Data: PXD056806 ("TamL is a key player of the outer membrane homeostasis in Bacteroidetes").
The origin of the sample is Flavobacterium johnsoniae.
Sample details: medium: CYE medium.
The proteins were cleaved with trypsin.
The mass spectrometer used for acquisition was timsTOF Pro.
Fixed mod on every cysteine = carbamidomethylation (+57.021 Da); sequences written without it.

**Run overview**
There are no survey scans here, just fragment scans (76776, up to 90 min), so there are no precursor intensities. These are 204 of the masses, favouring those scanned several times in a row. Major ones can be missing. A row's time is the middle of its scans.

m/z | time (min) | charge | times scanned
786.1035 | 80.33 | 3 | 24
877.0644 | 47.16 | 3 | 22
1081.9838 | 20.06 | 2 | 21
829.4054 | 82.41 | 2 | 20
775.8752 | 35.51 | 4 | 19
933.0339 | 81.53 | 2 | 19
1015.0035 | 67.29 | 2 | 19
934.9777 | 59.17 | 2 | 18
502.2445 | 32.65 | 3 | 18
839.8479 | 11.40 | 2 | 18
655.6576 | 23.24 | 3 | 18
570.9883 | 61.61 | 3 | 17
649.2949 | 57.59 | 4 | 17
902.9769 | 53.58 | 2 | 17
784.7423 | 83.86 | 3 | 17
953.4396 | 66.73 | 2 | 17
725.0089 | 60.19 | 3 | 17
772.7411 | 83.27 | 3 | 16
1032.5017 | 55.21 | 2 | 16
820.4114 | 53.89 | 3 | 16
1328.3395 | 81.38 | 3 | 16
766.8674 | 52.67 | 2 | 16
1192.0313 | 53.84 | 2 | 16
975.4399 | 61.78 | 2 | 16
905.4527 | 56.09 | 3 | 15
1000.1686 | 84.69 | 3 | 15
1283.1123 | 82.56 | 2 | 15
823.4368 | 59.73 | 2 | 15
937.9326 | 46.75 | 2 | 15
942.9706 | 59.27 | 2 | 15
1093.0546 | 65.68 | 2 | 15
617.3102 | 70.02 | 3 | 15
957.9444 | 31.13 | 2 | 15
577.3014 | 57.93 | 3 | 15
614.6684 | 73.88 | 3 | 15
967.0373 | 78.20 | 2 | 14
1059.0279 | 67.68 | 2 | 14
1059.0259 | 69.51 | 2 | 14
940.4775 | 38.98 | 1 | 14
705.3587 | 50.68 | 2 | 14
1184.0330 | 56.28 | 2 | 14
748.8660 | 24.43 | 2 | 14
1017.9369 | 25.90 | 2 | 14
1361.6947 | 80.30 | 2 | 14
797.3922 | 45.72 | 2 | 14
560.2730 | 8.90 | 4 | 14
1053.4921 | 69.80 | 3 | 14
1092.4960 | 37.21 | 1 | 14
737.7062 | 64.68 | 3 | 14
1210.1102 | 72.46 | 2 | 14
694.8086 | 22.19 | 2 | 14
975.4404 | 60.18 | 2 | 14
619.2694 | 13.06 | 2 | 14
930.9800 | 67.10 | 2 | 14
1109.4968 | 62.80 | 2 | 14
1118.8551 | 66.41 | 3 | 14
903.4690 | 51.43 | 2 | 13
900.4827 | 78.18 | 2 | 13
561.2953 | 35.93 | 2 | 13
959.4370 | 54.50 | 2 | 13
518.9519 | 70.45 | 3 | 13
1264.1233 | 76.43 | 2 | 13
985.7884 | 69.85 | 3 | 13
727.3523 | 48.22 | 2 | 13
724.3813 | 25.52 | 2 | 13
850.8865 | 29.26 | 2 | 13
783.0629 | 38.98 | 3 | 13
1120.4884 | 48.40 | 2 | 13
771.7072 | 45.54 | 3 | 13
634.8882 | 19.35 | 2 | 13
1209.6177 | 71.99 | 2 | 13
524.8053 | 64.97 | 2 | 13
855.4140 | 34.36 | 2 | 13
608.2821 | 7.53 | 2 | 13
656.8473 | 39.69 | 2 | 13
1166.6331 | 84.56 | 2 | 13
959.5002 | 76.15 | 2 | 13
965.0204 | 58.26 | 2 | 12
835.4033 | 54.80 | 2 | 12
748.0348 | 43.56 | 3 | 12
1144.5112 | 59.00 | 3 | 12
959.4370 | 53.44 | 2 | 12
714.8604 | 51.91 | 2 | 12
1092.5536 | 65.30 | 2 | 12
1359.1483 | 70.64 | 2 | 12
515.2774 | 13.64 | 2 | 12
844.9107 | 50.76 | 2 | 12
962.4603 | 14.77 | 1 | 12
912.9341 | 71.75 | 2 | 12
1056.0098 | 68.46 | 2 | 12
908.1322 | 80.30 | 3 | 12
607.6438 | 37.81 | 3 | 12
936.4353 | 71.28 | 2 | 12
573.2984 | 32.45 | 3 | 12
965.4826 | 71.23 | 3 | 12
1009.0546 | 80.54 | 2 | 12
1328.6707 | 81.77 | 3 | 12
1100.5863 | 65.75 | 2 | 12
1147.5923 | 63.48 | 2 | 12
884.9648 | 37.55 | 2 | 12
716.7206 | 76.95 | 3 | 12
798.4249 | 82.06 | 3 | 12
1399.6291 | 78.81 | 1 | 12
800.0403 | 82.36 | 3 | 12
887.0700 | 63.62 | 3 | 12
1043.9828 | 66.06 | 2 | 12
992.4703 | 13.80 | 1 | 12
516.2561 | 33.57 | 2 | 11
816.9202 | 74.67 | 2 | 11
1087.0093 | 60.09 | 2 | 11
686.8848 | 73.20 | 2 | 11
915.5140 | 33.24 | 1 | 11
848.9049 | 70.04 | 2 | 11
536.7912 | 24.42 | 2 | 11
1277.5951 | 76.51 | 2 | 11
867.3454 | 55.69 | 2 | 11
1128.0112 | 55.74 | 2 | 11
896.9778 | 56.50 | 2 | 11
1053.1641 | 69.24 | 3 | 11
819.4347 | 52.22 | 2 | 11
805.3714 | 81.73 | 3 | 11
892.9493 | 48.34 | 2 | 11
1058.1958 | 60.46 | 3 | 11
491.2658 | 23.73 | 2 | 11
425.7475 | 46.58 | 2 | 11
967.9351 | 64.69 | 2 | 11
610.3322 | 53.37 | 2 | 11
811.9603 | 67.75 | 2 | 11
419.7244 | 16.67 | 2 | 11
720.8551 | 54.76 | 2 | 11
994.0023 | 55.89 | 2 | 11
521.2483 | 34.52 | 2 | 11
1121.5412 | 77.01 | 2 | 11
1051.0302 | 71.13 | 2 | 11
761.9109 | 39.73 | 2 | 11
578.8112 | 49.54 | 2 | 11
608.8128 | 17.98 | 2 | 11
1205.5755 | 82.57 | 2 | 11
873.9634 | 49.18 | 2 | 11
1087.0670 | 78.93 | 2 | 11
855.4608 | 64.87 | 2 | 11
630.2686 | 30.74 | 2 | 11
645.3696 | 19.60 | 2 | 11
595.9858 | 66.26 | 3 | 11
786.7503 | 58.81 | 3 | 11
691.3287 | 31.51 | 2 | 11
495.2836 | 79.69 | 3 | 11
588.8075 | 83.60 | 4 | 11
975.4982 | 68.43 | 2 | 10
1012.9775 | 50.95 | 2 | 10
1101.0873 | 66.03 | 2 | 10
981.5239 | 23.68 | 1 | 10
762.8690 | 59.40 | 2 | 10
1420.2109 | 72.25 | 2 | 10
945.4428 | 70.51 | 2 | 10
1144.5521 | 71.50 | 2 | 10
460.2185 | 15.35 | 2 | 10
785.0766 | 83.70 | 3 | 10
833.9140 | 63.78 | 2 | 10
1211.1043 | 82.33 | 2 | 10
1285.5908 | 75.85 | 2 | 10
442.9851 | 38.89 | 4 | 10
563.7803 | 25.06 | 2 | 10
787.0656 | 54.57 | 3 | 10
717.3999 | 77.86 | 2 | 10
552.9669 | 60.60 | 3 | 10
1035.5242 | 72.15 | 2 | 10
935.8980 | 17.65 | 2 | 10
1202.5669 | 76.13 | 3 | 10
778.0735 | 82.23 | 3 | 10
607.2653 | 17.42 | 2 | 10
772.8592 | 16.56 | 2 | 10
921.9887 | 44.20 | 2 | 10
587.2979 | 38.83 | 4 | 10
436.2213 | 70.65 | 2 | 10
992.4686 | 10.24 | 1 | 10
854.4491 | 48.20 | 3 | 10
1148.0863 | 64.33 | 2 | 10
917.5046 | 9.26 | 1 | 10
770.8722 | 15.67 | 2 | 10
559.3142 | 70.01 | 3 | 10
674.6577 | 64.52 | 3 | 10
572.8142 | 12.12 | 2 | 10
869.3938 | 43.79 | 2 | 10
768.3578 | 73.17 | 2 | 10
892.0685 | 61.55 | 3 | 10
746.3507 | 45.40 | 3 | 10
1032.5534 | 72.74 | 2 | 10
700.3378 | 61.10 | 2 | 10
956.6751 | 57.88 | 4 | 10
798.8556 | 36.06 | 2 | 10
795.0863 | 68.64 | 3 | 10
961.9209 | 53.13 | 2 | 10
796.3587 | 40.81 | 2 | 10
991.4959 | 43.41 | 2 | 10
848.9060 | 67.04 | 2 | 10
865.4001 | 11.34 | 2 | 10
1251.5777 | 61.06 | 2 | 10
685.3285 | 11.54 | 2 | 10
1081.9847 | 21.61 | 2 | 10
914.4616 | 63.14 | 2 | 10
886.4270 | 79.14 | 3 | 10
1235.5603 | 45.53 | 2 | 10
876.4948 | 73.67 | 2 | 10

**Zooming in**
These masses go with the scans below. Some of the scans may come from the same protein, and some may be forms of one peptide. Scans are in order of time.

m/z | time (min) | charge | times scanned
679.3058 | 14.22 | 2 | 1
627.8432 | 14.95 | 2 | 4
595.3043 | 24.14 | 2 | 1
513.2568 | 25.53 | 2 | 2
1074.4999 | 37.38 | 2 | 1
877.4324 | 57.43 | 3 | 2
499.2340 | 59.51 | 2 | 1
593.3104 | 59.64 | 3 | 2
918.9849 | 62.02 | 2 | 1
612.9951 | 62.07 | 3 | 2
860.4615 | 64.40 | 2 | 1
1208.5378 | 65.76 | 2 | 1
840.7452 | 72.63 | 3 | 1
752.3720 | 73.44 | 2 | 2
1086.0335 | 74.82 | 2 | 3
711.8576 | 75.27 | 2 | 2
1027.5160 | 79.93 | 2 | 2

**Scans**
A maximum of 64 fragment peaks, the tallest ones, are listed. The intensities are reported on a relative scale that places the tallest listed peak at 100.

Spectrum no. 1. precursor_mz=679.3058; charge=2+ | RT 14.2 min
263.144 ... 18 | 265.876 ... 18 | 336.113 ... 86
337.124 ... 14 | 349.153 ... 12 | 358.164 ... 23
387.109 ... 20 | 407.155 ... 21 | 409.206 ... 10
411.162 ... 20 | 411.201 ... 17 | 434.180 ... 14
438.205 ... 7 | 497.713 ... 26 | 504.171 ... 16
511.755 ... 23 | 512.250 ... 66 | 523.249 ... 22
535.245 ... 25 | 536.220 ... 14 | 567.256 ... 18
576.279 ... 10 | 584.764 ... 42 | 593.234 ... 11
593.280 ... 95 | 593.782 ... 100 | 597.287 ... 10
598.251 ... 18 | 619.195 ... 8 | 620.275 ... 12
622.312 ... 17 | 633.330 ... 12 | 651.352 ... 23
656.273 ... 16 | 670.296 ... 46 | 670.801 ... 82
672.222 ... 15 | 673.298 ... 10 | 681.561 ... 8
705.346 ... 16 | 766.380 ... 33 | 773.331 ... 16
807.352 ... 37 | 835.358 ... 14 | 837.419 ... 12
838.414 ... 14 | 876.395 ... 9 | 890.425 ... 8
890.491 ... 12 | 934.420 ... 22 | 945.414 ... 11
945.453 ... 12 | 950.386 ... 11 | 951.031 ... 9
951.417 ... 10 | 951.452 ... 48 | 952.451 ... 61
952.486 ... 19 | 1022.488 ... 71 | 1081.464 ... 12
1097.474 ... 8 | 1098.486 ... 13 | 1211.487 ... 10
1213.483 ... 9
Assigned peaks: 409.206 [y3], 523.249 [y4], 651.352 [y5], 766.380 [y6], 837.419 [y7], 951.452 [y8], 1022.488 [y9], 511.755 [y9++], 593.280 [y10++], 336.113 [b3], 407.155 [b4], 835.358 [b8], 1211.487 [b11], 633.330 [y5-H2O], 934.420 [y8-NH3], 584.764 [y10-NH3++], 504.171 [b5-NH3], 670.296 [parent-H2O++], 670.801 [parent-NH3++], 349.153 [internal-YAN], 593.782 [y10++ iso1]
Candidates, best first: {"GDYANADKNFDK": "firm, 99%"}
Source protein: Tetratricopeptide repeat protein (Fjoh_0660, A5FM68)

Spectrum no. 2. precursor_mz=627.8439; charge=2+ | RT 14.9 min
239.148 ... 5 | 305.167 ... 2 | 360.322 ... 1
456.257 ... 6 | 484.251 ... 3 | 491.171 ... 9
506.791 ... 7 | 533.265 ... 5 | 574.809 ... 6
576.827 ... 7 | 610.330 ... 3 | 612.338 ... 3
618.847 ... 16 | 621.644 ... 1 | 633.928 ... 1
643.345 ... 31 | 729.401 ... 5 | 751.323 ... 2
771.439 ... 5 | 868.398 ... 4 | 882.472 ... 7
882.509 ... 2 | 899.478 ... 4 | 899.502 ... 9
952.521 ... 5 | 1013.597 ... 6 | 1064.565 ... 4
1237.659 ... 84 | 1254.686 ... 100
Assigned peaks: 643.345 [y5], 771.439 [y6], 899.502 [y7], 506.791 [y8++], 484.251 [b4], 612.338 [b5], 882.472 [y7-NH3], 456.257 [a4], 618.847 [parent-H2O++], 1254.686 [parent]
Candidates, best first: {"QNLQKPLEER": "good, 90%"}
Source protein: Coenzyme F390 synthetase-like protein (Fjoh_1040, A5FL48)

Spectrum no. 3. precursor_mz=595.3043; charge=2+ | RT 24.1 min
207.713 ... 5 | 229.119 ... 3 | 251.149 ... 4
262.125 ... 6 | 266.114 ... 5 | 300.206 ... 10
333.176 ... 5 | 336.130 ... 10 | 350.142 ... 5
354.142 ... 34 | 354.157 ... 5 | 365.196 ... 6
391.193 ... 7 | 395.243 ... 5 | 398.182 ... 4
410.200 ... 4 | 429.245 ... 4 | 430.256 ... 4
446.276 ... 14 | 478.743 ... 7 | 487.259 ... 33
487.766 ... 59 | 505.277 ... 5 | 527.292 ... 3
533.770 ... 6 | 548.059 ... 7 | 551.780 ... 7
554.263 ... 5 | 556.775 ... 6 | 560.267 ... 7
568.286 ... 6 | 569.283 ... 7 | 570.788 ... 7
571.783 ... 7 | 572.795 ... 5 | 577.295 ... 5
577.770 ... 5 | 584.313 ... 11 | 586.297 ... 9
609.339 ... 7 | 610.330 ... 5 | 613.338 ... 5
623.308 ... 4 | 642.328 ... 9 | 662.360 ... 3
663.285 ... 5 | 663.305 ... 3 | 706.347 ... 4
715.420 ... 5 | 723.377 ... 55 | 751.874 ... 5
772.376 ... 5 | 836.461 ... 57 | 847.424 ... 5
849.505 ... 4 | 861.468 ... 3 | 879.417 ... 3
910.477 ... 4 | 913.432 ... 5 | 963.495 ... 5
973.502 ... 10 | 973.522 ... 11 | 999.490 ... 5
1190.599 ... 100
Assigned peaks: 446.276 [y4], 609.339 [y5], 723.377 [y6], 836.461 [y7], 973.522 [y8], 487.259 [y8++], 551.780 [y9++], 354.142 [b3], 429.245 [y4-NH3], 706.347 [y6-NH3], 478.743 [y8-NH3++], 336.130 [b3-H2O], 586.297 [parent-H2O++], 365.196 [internal-HLN]
Candidates, best first: {"SEHLNYLGTR": "firm, 99%"}
Source protein: Tetratricopeptide repeat protein (Fjoh_0660, A5FM68)

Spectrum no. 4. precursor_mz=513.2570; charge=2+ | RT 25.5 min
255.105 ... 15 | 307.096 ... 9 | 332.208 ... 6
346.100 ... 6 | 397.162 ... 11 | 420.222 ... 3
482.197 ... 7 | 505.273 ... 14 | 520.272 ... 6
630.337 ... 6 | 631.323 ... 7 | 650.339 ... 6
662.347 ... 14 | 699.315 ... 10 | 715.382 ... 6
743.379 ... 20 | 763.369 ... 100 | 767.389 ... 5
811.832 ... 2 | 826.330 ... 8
Assigned peaks: 420.222 [y3], 763.369 [y7], 631.323 [y6-H2O]
Candidates, best first: {"YVNASAWSK": "good, 90%"}
Source protein: Tetratricopeptide repeat protein (Fjoh_0660, A5FM68)

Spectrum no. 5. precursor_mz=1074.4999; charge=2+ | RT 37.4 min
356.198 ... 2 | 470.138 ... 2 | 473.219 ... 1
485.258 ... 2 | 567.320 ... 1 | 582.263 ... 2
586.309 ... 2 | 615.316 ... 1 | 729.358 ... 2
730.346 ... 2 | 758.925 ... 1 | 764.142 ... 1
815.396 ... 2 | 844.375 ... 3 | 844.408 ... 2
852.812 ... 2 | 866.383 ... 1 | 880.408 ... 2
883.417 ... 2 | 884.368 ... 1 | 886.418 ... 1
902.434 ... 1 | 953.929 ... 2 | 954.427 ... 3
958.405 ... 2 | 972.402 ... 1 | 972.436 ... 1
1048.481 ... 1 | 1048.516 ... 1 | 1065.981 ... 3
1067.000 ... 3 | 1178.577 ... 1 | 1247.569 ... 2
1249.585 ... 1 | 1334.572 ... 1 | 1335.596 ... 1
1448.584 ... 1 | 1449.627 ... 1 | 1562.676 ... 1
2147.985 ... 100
Assigned peaks: 615.316 [y5], 729.358 [y7], 844.375 [y8], 972.436 [y9], 1247.569 [y11], 1334.572 [y12], 1562.676 [y14], 473.219 [b4], 586.309 [b5], 1048.481 [b9], 954.427 [y9-H2O], 880.408 [y16-NH3++], 883.417 [b8-H2O], 1065.981 [parent-NH3++], 2147.985 [parent]
Candidates, best first: {"LEETINNSFQQDGGENQPK": "firm, 99%"}
Source protein: Tetratricopeptide repeat protein (Fjoh_0660, A5FM68)

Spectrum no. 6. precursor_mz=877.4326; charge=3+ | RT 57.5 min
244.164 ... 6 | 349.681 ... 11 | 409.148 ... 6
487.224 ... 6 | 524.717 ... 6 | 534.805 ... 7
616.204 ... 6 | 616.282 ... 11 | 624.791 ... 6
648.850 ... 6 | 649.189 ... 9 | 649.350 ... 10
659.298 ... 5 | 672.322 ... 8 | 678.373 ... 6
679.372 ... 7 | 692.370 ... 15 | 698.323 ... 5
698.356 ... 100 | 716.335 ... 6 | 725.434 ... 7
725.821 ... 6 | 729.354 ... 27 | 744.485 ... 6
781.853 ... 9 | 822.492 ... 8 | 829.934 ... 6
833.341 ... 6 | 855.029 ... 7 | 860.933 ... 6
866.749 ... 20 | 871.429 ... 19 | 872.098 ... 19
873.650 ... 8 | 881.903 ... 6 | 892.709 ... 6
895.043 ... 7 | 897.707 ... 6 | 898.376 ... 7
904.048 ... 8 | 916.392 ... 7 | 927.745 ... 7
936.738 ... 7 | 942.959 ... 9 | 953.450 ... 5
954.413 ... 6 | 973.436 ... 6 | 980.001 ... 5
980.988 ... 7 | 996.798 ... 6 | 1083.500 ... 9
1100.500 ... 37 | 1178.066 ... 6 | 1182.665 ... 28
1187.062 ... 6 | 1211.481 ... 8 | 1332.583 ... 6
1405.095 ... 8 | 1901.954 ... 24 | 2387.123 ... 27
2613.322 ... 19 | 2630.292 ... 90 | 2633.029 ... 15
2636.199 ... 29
Assigned peaks: 244.164 [y2], 672.322 [y6], 729.354 [y7], 1100.500 [y10], 781.853 [y14++], 953.450 [y17++], 725.434 [b6], 534.805 [b9++], 1182.665 [b10], 648.850 [b11++], 692.370 [b12++], 829.934 [b14++], 1901.954 [b16], 980.001 [b17++], 2387.123 [b21], 954.413 [y9-H2O], 659.298 [y12-NH3++], 942.959 [b16-NH3++], 871.429 [parent-H2O+++], 2630.292 [parent], 649.350 [b11++ iso1]
Candidates, best first: {"LVNRLEETINNSFQQDGGENQPK": "good, 90%"}
Source protein: Tetratricopeptide repeat protein (Fjoh_0660, A5FM68)

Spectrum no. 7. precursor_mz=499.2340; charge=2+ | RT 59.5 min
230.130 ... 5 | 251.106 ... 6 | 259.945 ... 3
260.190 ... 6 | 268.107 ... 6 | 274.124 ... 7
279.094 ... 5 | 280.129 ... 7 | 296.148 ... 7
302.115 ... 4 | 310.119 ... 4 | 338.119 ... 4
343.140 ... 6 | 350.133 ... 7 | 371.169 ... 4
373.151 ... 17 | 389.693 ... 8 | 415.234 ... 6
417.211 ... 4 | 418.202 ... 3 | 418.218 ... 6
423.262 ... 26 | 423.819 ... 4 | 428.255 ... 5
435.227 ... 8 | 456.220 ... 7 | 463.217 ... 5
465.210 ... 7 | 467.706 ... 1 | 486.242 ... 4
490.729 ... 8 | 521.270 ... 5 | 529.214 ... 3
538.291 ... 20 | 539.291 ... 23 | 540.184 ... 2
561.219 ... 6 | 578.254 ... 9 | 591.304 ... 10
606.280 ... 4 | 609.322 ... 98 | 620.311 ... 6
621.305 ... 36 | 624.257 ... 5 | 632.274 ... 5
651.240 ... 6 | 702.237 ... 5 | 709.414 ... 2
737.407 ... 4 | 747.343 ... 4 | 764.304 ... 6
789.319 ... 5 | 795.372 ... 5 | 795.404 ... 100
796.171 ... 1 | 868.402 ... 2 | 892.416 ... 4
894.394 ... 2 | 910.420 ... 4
Assigned peaks: 423.262 [y3], 538.291 [y4], 609.322 [y5], 795.404 [y6], 910.420 [y7], 521.270 [y4-NH3], 591.304 [y5-H2O], 389.693 [y6-NH3++], 892.416 [y7-H2O], 490.729 [parent-NH3++], 302.115 [internal-DW], 350.133 [internal-ADY], 373.151 [internal-DWA], 463.217 [internal-ADYL]
Candidates, best first: {"SDWADYLK": "firm, 99%"}
Source protein: Tetratricopeptide repeat protein (Fjoh_0660, A5FM68)

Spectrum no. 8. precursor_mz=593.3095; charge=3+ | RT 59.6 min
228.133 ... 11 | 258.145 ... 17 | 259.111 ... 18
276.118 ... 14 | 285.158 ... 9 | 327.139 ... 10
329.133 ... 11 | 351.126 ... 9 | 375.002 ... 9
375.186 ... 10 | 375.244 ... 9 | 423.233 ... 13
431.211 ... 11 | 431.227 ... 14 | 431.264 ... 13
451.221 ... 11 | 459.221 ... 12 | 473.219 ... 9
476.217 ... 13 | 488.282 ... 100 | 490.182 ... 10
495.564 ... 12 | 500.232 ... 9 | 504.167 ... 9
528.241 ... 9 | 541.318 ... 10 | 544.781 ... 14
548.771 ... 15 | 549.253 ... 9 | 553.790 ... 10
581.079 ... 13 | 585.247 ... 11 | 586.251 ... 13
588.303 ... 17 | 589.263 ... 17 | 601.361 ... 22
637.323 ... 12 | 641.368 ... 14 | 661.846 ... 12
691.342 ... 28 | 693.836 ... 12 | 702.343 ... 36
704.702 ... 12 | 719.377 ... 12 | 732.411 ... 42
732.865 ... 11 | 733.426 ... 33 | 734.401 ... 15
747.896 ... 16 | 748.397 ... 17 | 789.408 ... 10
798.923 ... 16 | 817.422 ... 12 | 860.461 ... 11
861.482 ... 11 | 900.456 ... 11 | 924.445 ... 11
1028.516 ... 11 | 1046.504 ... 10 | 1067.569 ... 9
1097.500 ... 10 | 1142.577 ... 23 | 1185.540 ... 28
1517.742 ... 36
Assigned peaks: 431.264 [y4], 488.282 [y5], 601.361 [y6], 732.411 [y7], 860.461 [y8], 285.158 [b4], 459.221 [b6], 1046.504 [b12], 258.145 [y2-NH3], 544.781 [y11-NH3++], 900.456 [b11-H2O], 1028.516 [b12-H2O], 431.227 [a6], 228.133 [internal-GGL], 276.118 [internal-SST]
Candidates, best first: {"GGGLSSTISGTQMLGGVQK": "good, 90%"}
Source protein: Protein-export membrane protein SecG (SAMN05444388_10151, A0A1M5FQF8)

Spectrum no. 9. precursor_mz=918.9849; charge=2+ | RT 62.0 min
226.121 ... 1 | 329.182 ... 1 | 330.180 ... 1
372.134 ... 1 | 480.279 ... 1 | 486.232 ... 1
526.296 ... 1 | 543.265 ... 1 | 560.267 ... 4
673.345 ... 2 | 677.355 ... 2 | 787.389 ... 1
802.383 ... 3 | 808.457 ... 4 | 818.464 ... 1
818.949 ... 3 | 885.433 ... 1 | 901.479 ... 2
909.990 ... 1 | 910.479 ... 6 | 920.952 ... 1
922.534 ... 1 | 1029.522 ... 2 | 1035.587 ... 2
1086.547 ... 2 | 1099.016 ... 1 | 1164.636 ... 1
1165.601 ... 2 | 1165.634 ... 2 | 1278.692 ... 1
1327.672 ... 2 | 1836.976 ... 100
Assigned peaks: 808.457 [y8], 1035.587 [y10], 1164.636 [y11], 818.464 [y15++], 330.180 [b3], 560.267 [b5], 673.345 [b6], 802.383 [b7], 1029.522 [b9], 1086.547 [b10], 1327.672 [b13], 909.990 [parent-H2O++], 910.479 [parent-NH3++], 1836.976 [parent], 1165.634 [y11 iso1]
Candidates, best first: {"SNKTEIENIGAGIYSLK": "firm, 99%"}
Source protein: Tetratricopeptide repeat protein (Fjoh_0660, A5FM68)

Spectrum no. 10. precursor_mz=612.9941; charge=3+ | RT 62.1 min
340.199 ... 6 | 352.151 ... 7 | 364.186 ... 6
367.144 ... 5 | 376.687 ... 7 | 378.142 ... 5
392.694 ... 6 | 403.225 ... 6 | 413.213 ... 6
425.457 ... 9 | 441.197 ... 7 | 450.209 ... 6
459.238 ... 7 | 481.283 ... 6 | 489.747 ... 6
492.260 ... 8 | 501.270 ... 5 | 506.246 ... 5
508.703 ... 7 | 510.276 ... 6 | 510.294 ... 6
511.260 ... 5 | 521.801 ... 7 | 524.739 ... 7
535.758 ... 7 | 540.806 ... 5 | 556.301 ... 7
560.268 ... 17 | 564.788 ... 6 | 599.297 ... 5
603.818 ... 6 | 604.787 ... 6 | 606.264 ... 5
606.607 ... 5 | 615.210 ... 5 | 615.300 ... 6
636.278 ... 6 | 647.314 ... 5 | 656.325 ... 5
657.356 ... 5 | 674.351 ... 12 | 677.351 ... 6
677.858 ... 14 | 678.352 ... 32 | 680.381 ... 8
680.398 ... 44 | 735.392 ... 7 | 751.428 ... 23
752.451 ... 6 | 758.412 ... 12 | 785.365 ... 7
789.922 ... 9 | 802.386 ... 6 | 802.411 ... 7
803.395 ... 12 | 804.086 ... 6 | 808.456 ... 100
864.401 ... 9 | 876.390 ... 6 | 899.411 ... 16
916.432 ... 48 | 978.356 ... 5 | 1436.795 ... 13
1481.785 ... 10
The same neutral mass as scan 9, at another charge and at about the same time. Shared peaks include that scan's b5, b7 and y8.
Assigned peaks: 510.294 [y4], 680.398 [y6], 751.428 [y7], 808.456 [y8], 560.268 [b5], 802.386 [b7], 916.432 [b8], 413.213 [b4-H2O], 656.325 [b6-NH3], 785.365 [b7-NH3], 392.694 [b7-H2O++], 899.411 [b8-NH3], 450.209 [b8-NH3++], 599.297 [b12-NH3++], 364.186 [internal-IYS]
Candidates, best first: {"SNKTEIENIGAGIYSLK": "good, 90%"}
Source protein: Tetratricopeptide repeat protein (Fjoh_0660, A5FM68)

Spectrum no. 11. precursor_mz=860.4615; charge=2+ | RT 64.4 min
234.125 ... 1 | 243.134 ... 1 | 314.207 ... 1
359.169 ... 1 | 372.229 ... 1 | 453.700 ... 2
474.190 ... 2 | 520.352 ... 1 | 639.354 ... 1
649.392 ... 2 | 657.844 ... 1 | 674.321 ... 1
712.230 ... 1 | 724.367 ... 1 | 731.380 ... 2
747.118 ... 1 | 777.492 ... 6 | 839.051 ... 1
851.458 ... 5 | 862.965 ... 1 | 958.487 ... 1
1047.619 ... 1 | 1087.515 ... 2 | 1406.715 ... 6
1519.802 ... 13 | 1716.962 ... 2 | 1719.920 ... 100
Assigned peaks: 520.352 [y4], 649.392 [y5], 777.492 [y6], 1047.619 [y9], 1406.715 [y12], 1519.802 [y13], 314.207 [b3], 674.321 [b12++], 851.458 [parent-H2O++], 1719.920 [parent]
Candidates, best first: {"SIIEDDGNVKEFIIK": "firm, 99%"}
Source protein: Coenzyme F390 synthetase-like protein (Fjoh_1040, A5FL48)

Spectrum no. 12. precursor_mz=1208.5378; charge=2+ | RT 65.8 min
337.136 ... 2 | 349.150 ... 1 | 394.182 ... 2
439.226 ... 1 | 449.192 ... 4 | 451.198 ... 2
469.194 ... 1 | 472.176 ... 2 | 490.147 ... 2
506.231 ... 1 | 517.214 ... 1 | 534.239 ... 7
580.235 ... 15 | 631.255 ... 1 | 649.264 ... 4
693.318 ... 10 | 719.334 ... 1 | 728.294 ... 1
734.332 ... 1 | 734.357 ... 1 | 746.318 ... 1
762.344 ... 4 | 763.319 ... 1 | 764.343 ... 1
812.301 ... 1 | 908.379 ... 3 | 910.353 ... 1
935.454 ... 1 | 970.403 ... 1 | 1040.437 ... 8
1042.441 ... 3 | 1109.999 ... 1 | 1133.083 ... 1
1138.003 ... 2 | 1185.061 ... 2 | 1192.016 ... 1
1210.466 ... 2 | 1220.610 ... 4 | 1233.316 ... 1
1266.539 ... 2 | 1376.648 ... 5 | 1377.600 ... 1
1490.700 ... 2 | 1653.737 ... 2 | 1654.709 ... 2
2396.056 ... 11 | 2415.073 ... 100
Assigned peaks: 449.192 [y3], 580.235 [y4], 693.318 [y5], 1490.700 [y12], 1653.737 [y13], 534.239 [b5], 649.264 [b6], 762.344 [b7], 1040.437 [b9], 1266.539 [b11], 517.214 [b5-NH3], 631.255 [b6-H2O], 908.379 [b8-NH3], 2415.073 [parent]
Candidates, best first: {"AANNYDIYDPETNQIIMNCR with an M+1 precursor": "good, 90%"}
Source protein: Scramblase (SAMN05444388_102618, A0A1M5JN72)

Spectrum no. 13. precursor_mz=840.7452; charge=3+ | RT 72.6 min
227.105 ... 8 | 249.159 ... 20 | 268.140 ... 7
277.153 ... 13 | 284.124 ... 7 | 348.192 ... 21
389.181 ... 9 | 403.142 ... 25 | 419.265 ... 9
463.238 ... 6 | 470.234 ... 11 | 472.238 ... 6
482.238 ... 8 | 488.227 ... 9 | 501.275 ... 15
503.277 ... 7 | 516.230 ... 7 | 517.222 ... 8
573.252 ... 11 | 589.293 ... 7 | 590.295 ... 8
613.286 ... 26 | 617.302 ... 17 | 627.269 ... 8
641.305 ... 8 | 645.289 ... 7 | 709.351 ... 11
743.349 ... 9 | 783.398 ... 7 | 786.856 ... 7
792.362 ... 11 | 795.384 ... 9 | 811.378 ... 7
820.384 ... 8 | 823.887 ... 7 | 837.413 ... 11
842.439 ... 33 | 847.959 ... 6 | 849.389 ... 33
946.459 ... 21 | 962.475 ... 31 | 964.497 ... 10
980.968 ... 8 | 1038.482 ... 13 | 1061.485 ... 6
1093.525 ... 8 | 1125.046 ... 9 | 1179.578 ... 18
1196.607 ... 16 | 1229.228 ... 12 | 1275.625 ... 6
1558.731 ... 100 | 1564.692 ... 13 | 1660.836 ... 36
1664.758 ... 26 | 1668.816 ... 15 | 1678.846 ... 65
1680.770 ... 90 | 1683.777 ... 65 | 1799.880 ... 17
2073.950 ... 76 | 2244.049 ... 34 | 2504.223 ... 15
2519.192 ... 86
Assigned peaks: 470.234 [y4], 617.302 [y5], 946.459 [y8], 1061.485 [y9], 1275.625 [y11], 1558.731 [y14], 1799.880 [y17], 2073.950 [y19], 2244.049 [y21], 277.153 [b2], 348.192 [b3], 849.389 [b8], 962.475 [b9], 227.105 [y4-NH3++], 249.159 [a2], 284.124 [internal-PEG]
Candidates, best first: {"YIAVNCGAIPEGTIDSELFGHEK": "firm, 99%"}
Source protein: Regulatory protein, Fis family (SAMN05444388_10148, A0A1M5FQ55)

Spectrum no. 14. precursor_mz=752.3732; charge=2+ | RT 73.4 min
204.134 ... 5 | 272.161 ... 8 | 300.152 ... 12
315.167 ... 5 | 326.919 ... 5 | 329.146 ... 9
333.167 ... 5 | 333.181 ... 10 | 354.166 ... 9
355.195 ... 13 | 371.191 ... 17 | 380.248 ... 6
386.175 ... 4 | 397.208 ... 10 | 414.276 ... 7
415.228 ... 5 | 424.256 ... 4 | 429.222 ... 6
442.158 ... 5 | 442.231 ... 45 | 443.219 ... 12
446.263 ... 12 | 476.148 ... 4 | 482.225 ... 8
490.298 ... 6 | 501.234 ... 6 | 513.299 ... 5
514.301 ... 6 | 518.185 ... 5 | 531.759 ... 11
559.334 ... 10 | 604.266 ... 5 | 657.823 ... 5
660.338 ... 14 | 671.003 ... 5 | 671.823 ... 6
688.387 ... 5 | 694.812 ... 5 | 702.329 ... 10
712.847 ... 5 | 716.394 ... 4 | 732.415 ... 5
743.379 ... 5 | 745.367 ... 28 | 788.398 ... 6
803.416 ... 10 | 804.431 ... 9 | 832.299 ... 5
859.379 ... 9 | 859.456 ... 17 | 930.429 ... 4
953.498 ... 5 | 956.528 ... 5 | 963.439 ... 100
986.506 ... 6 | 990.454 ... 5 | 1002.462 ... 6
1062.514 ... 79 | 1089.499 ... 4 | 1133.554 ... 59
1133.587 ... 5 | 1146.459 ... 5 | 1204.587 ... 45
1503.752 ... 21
Assigned peaks: 204.134 [y2], 333.181 [y3], 446.263 [y4], 559.334 [y5], 688.387 [y6], 803.416 [y7], 963.439 [y8], 482.225 [y8++], 1062.514 [y9], 531.759 [y9++], 1133.554 [y10], 1204.587 [y11], 300.152 [b3], 371.191 [b4], 442.231 [b5], 315.167 [y3-H2O], 272.161 [a3], 743.379 [parent-H2O++]
Candidates, best first: {"DAIAAVCDEILEGK": "firm, 99%"}
Source protein: Fumarate hydratase class II (fumC, A5FAJ1)

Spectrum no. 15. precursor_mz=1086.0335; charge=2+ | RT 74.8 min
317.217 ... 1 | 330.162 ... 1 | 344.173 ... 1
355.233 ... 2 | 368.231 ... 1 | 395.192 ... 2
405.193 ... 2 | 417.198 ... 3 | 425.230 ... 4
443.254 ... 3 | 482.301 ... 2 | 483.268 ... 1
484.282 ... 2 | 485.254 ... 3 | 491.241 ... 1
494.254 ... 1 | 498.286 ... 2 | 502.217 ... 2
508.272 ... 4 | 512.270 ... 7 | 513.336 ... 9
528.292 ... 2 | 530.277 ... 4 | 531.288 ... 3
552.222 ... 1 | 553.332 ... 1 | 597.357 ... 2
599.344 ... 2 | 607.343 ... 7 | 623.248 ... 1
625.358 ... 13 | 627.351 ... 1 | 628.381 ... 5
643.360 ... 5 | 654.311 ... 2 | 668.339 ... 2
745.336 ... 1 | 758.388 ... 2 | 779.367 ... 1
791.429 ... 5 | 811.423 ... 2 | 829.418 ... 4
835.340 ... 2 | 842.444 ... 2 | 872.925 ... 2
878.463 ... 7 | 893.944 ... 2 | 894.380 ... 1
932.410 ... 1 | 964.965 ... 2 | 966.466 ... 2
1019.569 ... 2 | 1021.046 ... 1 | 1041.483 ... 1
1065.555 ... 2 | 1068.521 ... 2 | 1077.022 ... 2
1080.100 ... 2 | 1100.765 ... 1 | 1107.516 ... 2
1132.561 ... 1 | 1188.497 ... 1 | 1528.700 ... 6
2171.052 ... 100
Assigned peaks: 317.217 [y3], 513.336 [y5], 791.429 [y7], 878.463 [y8], 1528.700 [y13], 964.965 [y17++], 443.254 [b4], 530.277 [b5], 643.360 [b6], 829.418 [b8], 1107.516 [b10], 512.270 [b5-H2O], 625.358 [b6-H2O], 811.423 [b8-H2O], 1077.022 [parent-H2O++], 2171.052 [parent], 330.162 [internal-ETV], 417.198 [internal-ETVS]
Candidates, best first: {"IETVSIGEDYWSYDPVVAK": "firm, 99%"}
Source protein: Tetratricopeptide repeat protein (Fjoh_0660, A5FM68)

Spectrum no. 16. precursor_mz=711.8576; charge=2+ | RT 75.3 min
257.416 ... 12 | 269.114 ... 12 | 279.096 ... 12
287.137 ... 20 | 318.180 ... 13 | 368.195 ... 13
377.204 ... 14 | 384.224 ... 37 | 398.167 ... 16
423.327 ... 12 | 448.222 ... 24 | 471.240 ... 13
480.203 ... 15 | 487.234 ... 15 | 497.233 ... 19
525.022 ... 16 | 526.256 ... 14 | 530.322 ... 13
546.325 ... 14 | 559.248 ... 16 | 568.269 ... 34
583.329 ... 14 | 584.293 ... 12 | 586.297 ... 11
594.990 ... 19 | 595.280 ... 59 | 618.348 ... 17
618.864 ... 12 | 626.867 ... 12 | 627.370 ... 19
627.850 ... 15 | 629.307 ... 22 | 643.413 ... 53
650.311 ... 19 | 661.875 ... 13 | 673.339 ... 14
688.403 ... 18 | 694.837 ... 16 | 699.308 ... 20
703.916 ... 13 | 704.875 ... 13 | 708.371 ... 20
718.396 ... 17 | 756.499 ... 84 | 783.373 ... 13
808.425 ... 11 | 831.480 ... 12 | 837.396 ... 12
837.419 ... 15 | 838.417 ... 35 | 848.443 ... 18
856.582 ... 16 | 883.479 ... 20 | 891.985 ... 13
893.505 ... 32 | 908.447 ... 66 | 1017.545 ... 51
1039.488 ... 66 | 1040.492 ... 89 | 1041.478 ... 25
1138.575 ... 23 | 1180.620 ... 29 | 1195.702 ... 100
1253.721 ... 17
Assigned peaks: 448.222 [y4], 595.280 [y5], 708.371 [y6], 837.419 [y7], 908.447 [y8], 1039.488 [y9], 1138.575 [y10], 384.224 [b4], 586.297 [b6]
Candidates, best first: {"GNLVMAEIFGESR": "firm, 99%"}
Source protein: Tetratricopeptide repeat protein (Fjoh_0660, A5FM68)
Likely co-fragmented peptide: GLGPDQVLILVNGK, 2+, precursor 711.92. Ions: 318.180 [y3], 568.269 [b6], 643.413 [y6], 756.499 [y7], 893.505 [b9], 1195.702 [y11]

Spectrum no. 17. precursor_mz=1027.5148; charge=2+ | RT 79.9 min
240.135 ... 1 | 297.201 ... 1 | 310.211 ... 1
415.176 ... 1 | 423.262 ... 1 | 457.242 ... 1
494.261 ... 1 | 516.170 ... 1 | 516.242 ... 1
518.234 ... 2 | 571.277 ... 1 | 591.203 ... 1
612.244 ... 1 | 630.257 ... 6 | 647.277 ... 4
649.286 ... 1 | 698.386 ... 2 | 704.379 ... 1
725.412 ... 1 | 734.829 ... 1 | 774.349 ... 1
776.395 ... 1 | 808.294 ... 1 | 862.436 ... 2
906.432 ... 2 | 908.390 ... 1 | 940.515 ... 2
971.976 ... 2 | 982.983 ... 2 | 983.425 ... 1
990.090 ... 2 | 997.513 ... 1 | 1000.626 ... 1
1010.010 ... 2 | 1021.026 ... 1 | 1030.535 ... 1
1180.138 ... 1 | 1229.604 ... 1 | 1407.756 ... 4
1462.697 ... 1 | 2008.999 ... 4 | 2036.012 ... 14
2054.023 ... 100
Assigned peaks: 423.262 [y3], 698.386 [y6], 940.515 [y8], 1407.756 [y12], 704.379 [y12++], 516.242 [b6], 647.277 [b7], 630.257 [b7-NH3], 983.425 [b10-H2O], 2054.023 [parent]
Candidates, best first: {"IGNSGSMPQEIIEGFAYLK": "good, 90%"}
Source protein: Fumarate hydratase class II (fumC, A5FAJ1)

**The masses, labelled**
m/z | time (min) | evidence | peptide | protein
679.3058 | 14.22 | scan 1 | GDYANADKNFDK | Tetratricopeptide repeat protein (A5FM68)
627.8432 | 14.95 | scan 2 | QNLQKPLEER | Coenzyme F390 synthetase-like protein (A5FL48)
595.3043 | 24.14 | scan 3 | SEHLNYLGTR | Tetratricopeptide repeat protein (A5FM68)
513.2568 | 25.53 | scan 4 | YVNASAWSK | Tetratricopeptide repeat protein (A5FM68)
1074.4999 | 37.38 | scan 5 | LEETINNSFQQDGGENQPK | Tetratricopeptide repeat protein (A5FM68)
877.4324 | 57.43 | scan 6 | LVNRLEETINNSFQQDGGENQPK | Tetratricopeptide repeat protein (A5FM68)
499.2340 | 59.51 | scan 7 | SDWADYLK | Tetratricopeptide repeat protein (A5FM68)
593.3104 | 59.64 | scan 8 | GGGLSSTISGTQMLGGVQK | Protein-export membrane protein SecG (A0A1M5FQF8)
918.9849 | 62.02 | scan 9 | SNKTEIENIGAGIYSLK | Tetratricopeptide repeat protein (A5FM68)
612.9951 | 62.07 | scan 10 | SNKTEIENIGAGIYSLK | Tetratricopeptide repeat protein (A5FM68)
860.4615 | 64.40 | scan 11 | SIIEDDGNVKEFIIK | Coenzyme F390 synthetase-like protein (A5FL48)
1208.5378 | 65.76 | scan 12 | AANNYDIYDPETNQIIMNCR with an M+1 precursor | Scramblase (A0A1M5JN72)
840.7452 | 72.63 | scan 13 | YIAVNCGAIPEGTIDSELFGHEK | Regulatory protein, Fis family (A0A1M5FQ55)
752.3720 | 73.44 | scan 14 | DAIAAVCDEILEGK | fumC
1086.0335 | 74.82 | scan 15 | IETVSIGEDYWSYDPVVAK | Tetratricopeptide repeat protein (A5FM68)
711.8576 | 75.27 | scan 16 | GNLVMAEIFGESR | Tetratricopeptide repeat protein (A5FM68)
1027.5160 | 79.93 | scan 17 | IGNSGSMPQEIIEGFAYLK | fumC

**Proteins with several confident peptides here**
- Scans 1, 3, 4, 5, 6, 7, 9, 10, 15 and 16: 9 peptides of Tetratricopeptide repeat protein (Fjoh_0660, A5FM68). These scans cover residues 81-88, 165-183, 334-366, 417-428, 488-496, 507-519 and 546-562 of its 786 residues.
- Scans 2 and 11: 2 peptides of Coenzyme F390 synthetase-like protein (Fjoh_1040, A5FL48). These scans cover residues 77-86 and 360-374 of its 436 residues.
- Scans 14 and 17: 2 peptides of Fumarate hydratase class II (fumC, A5FAJ1). These scans cover residues 34-52 and 71-84 of its 461 residues.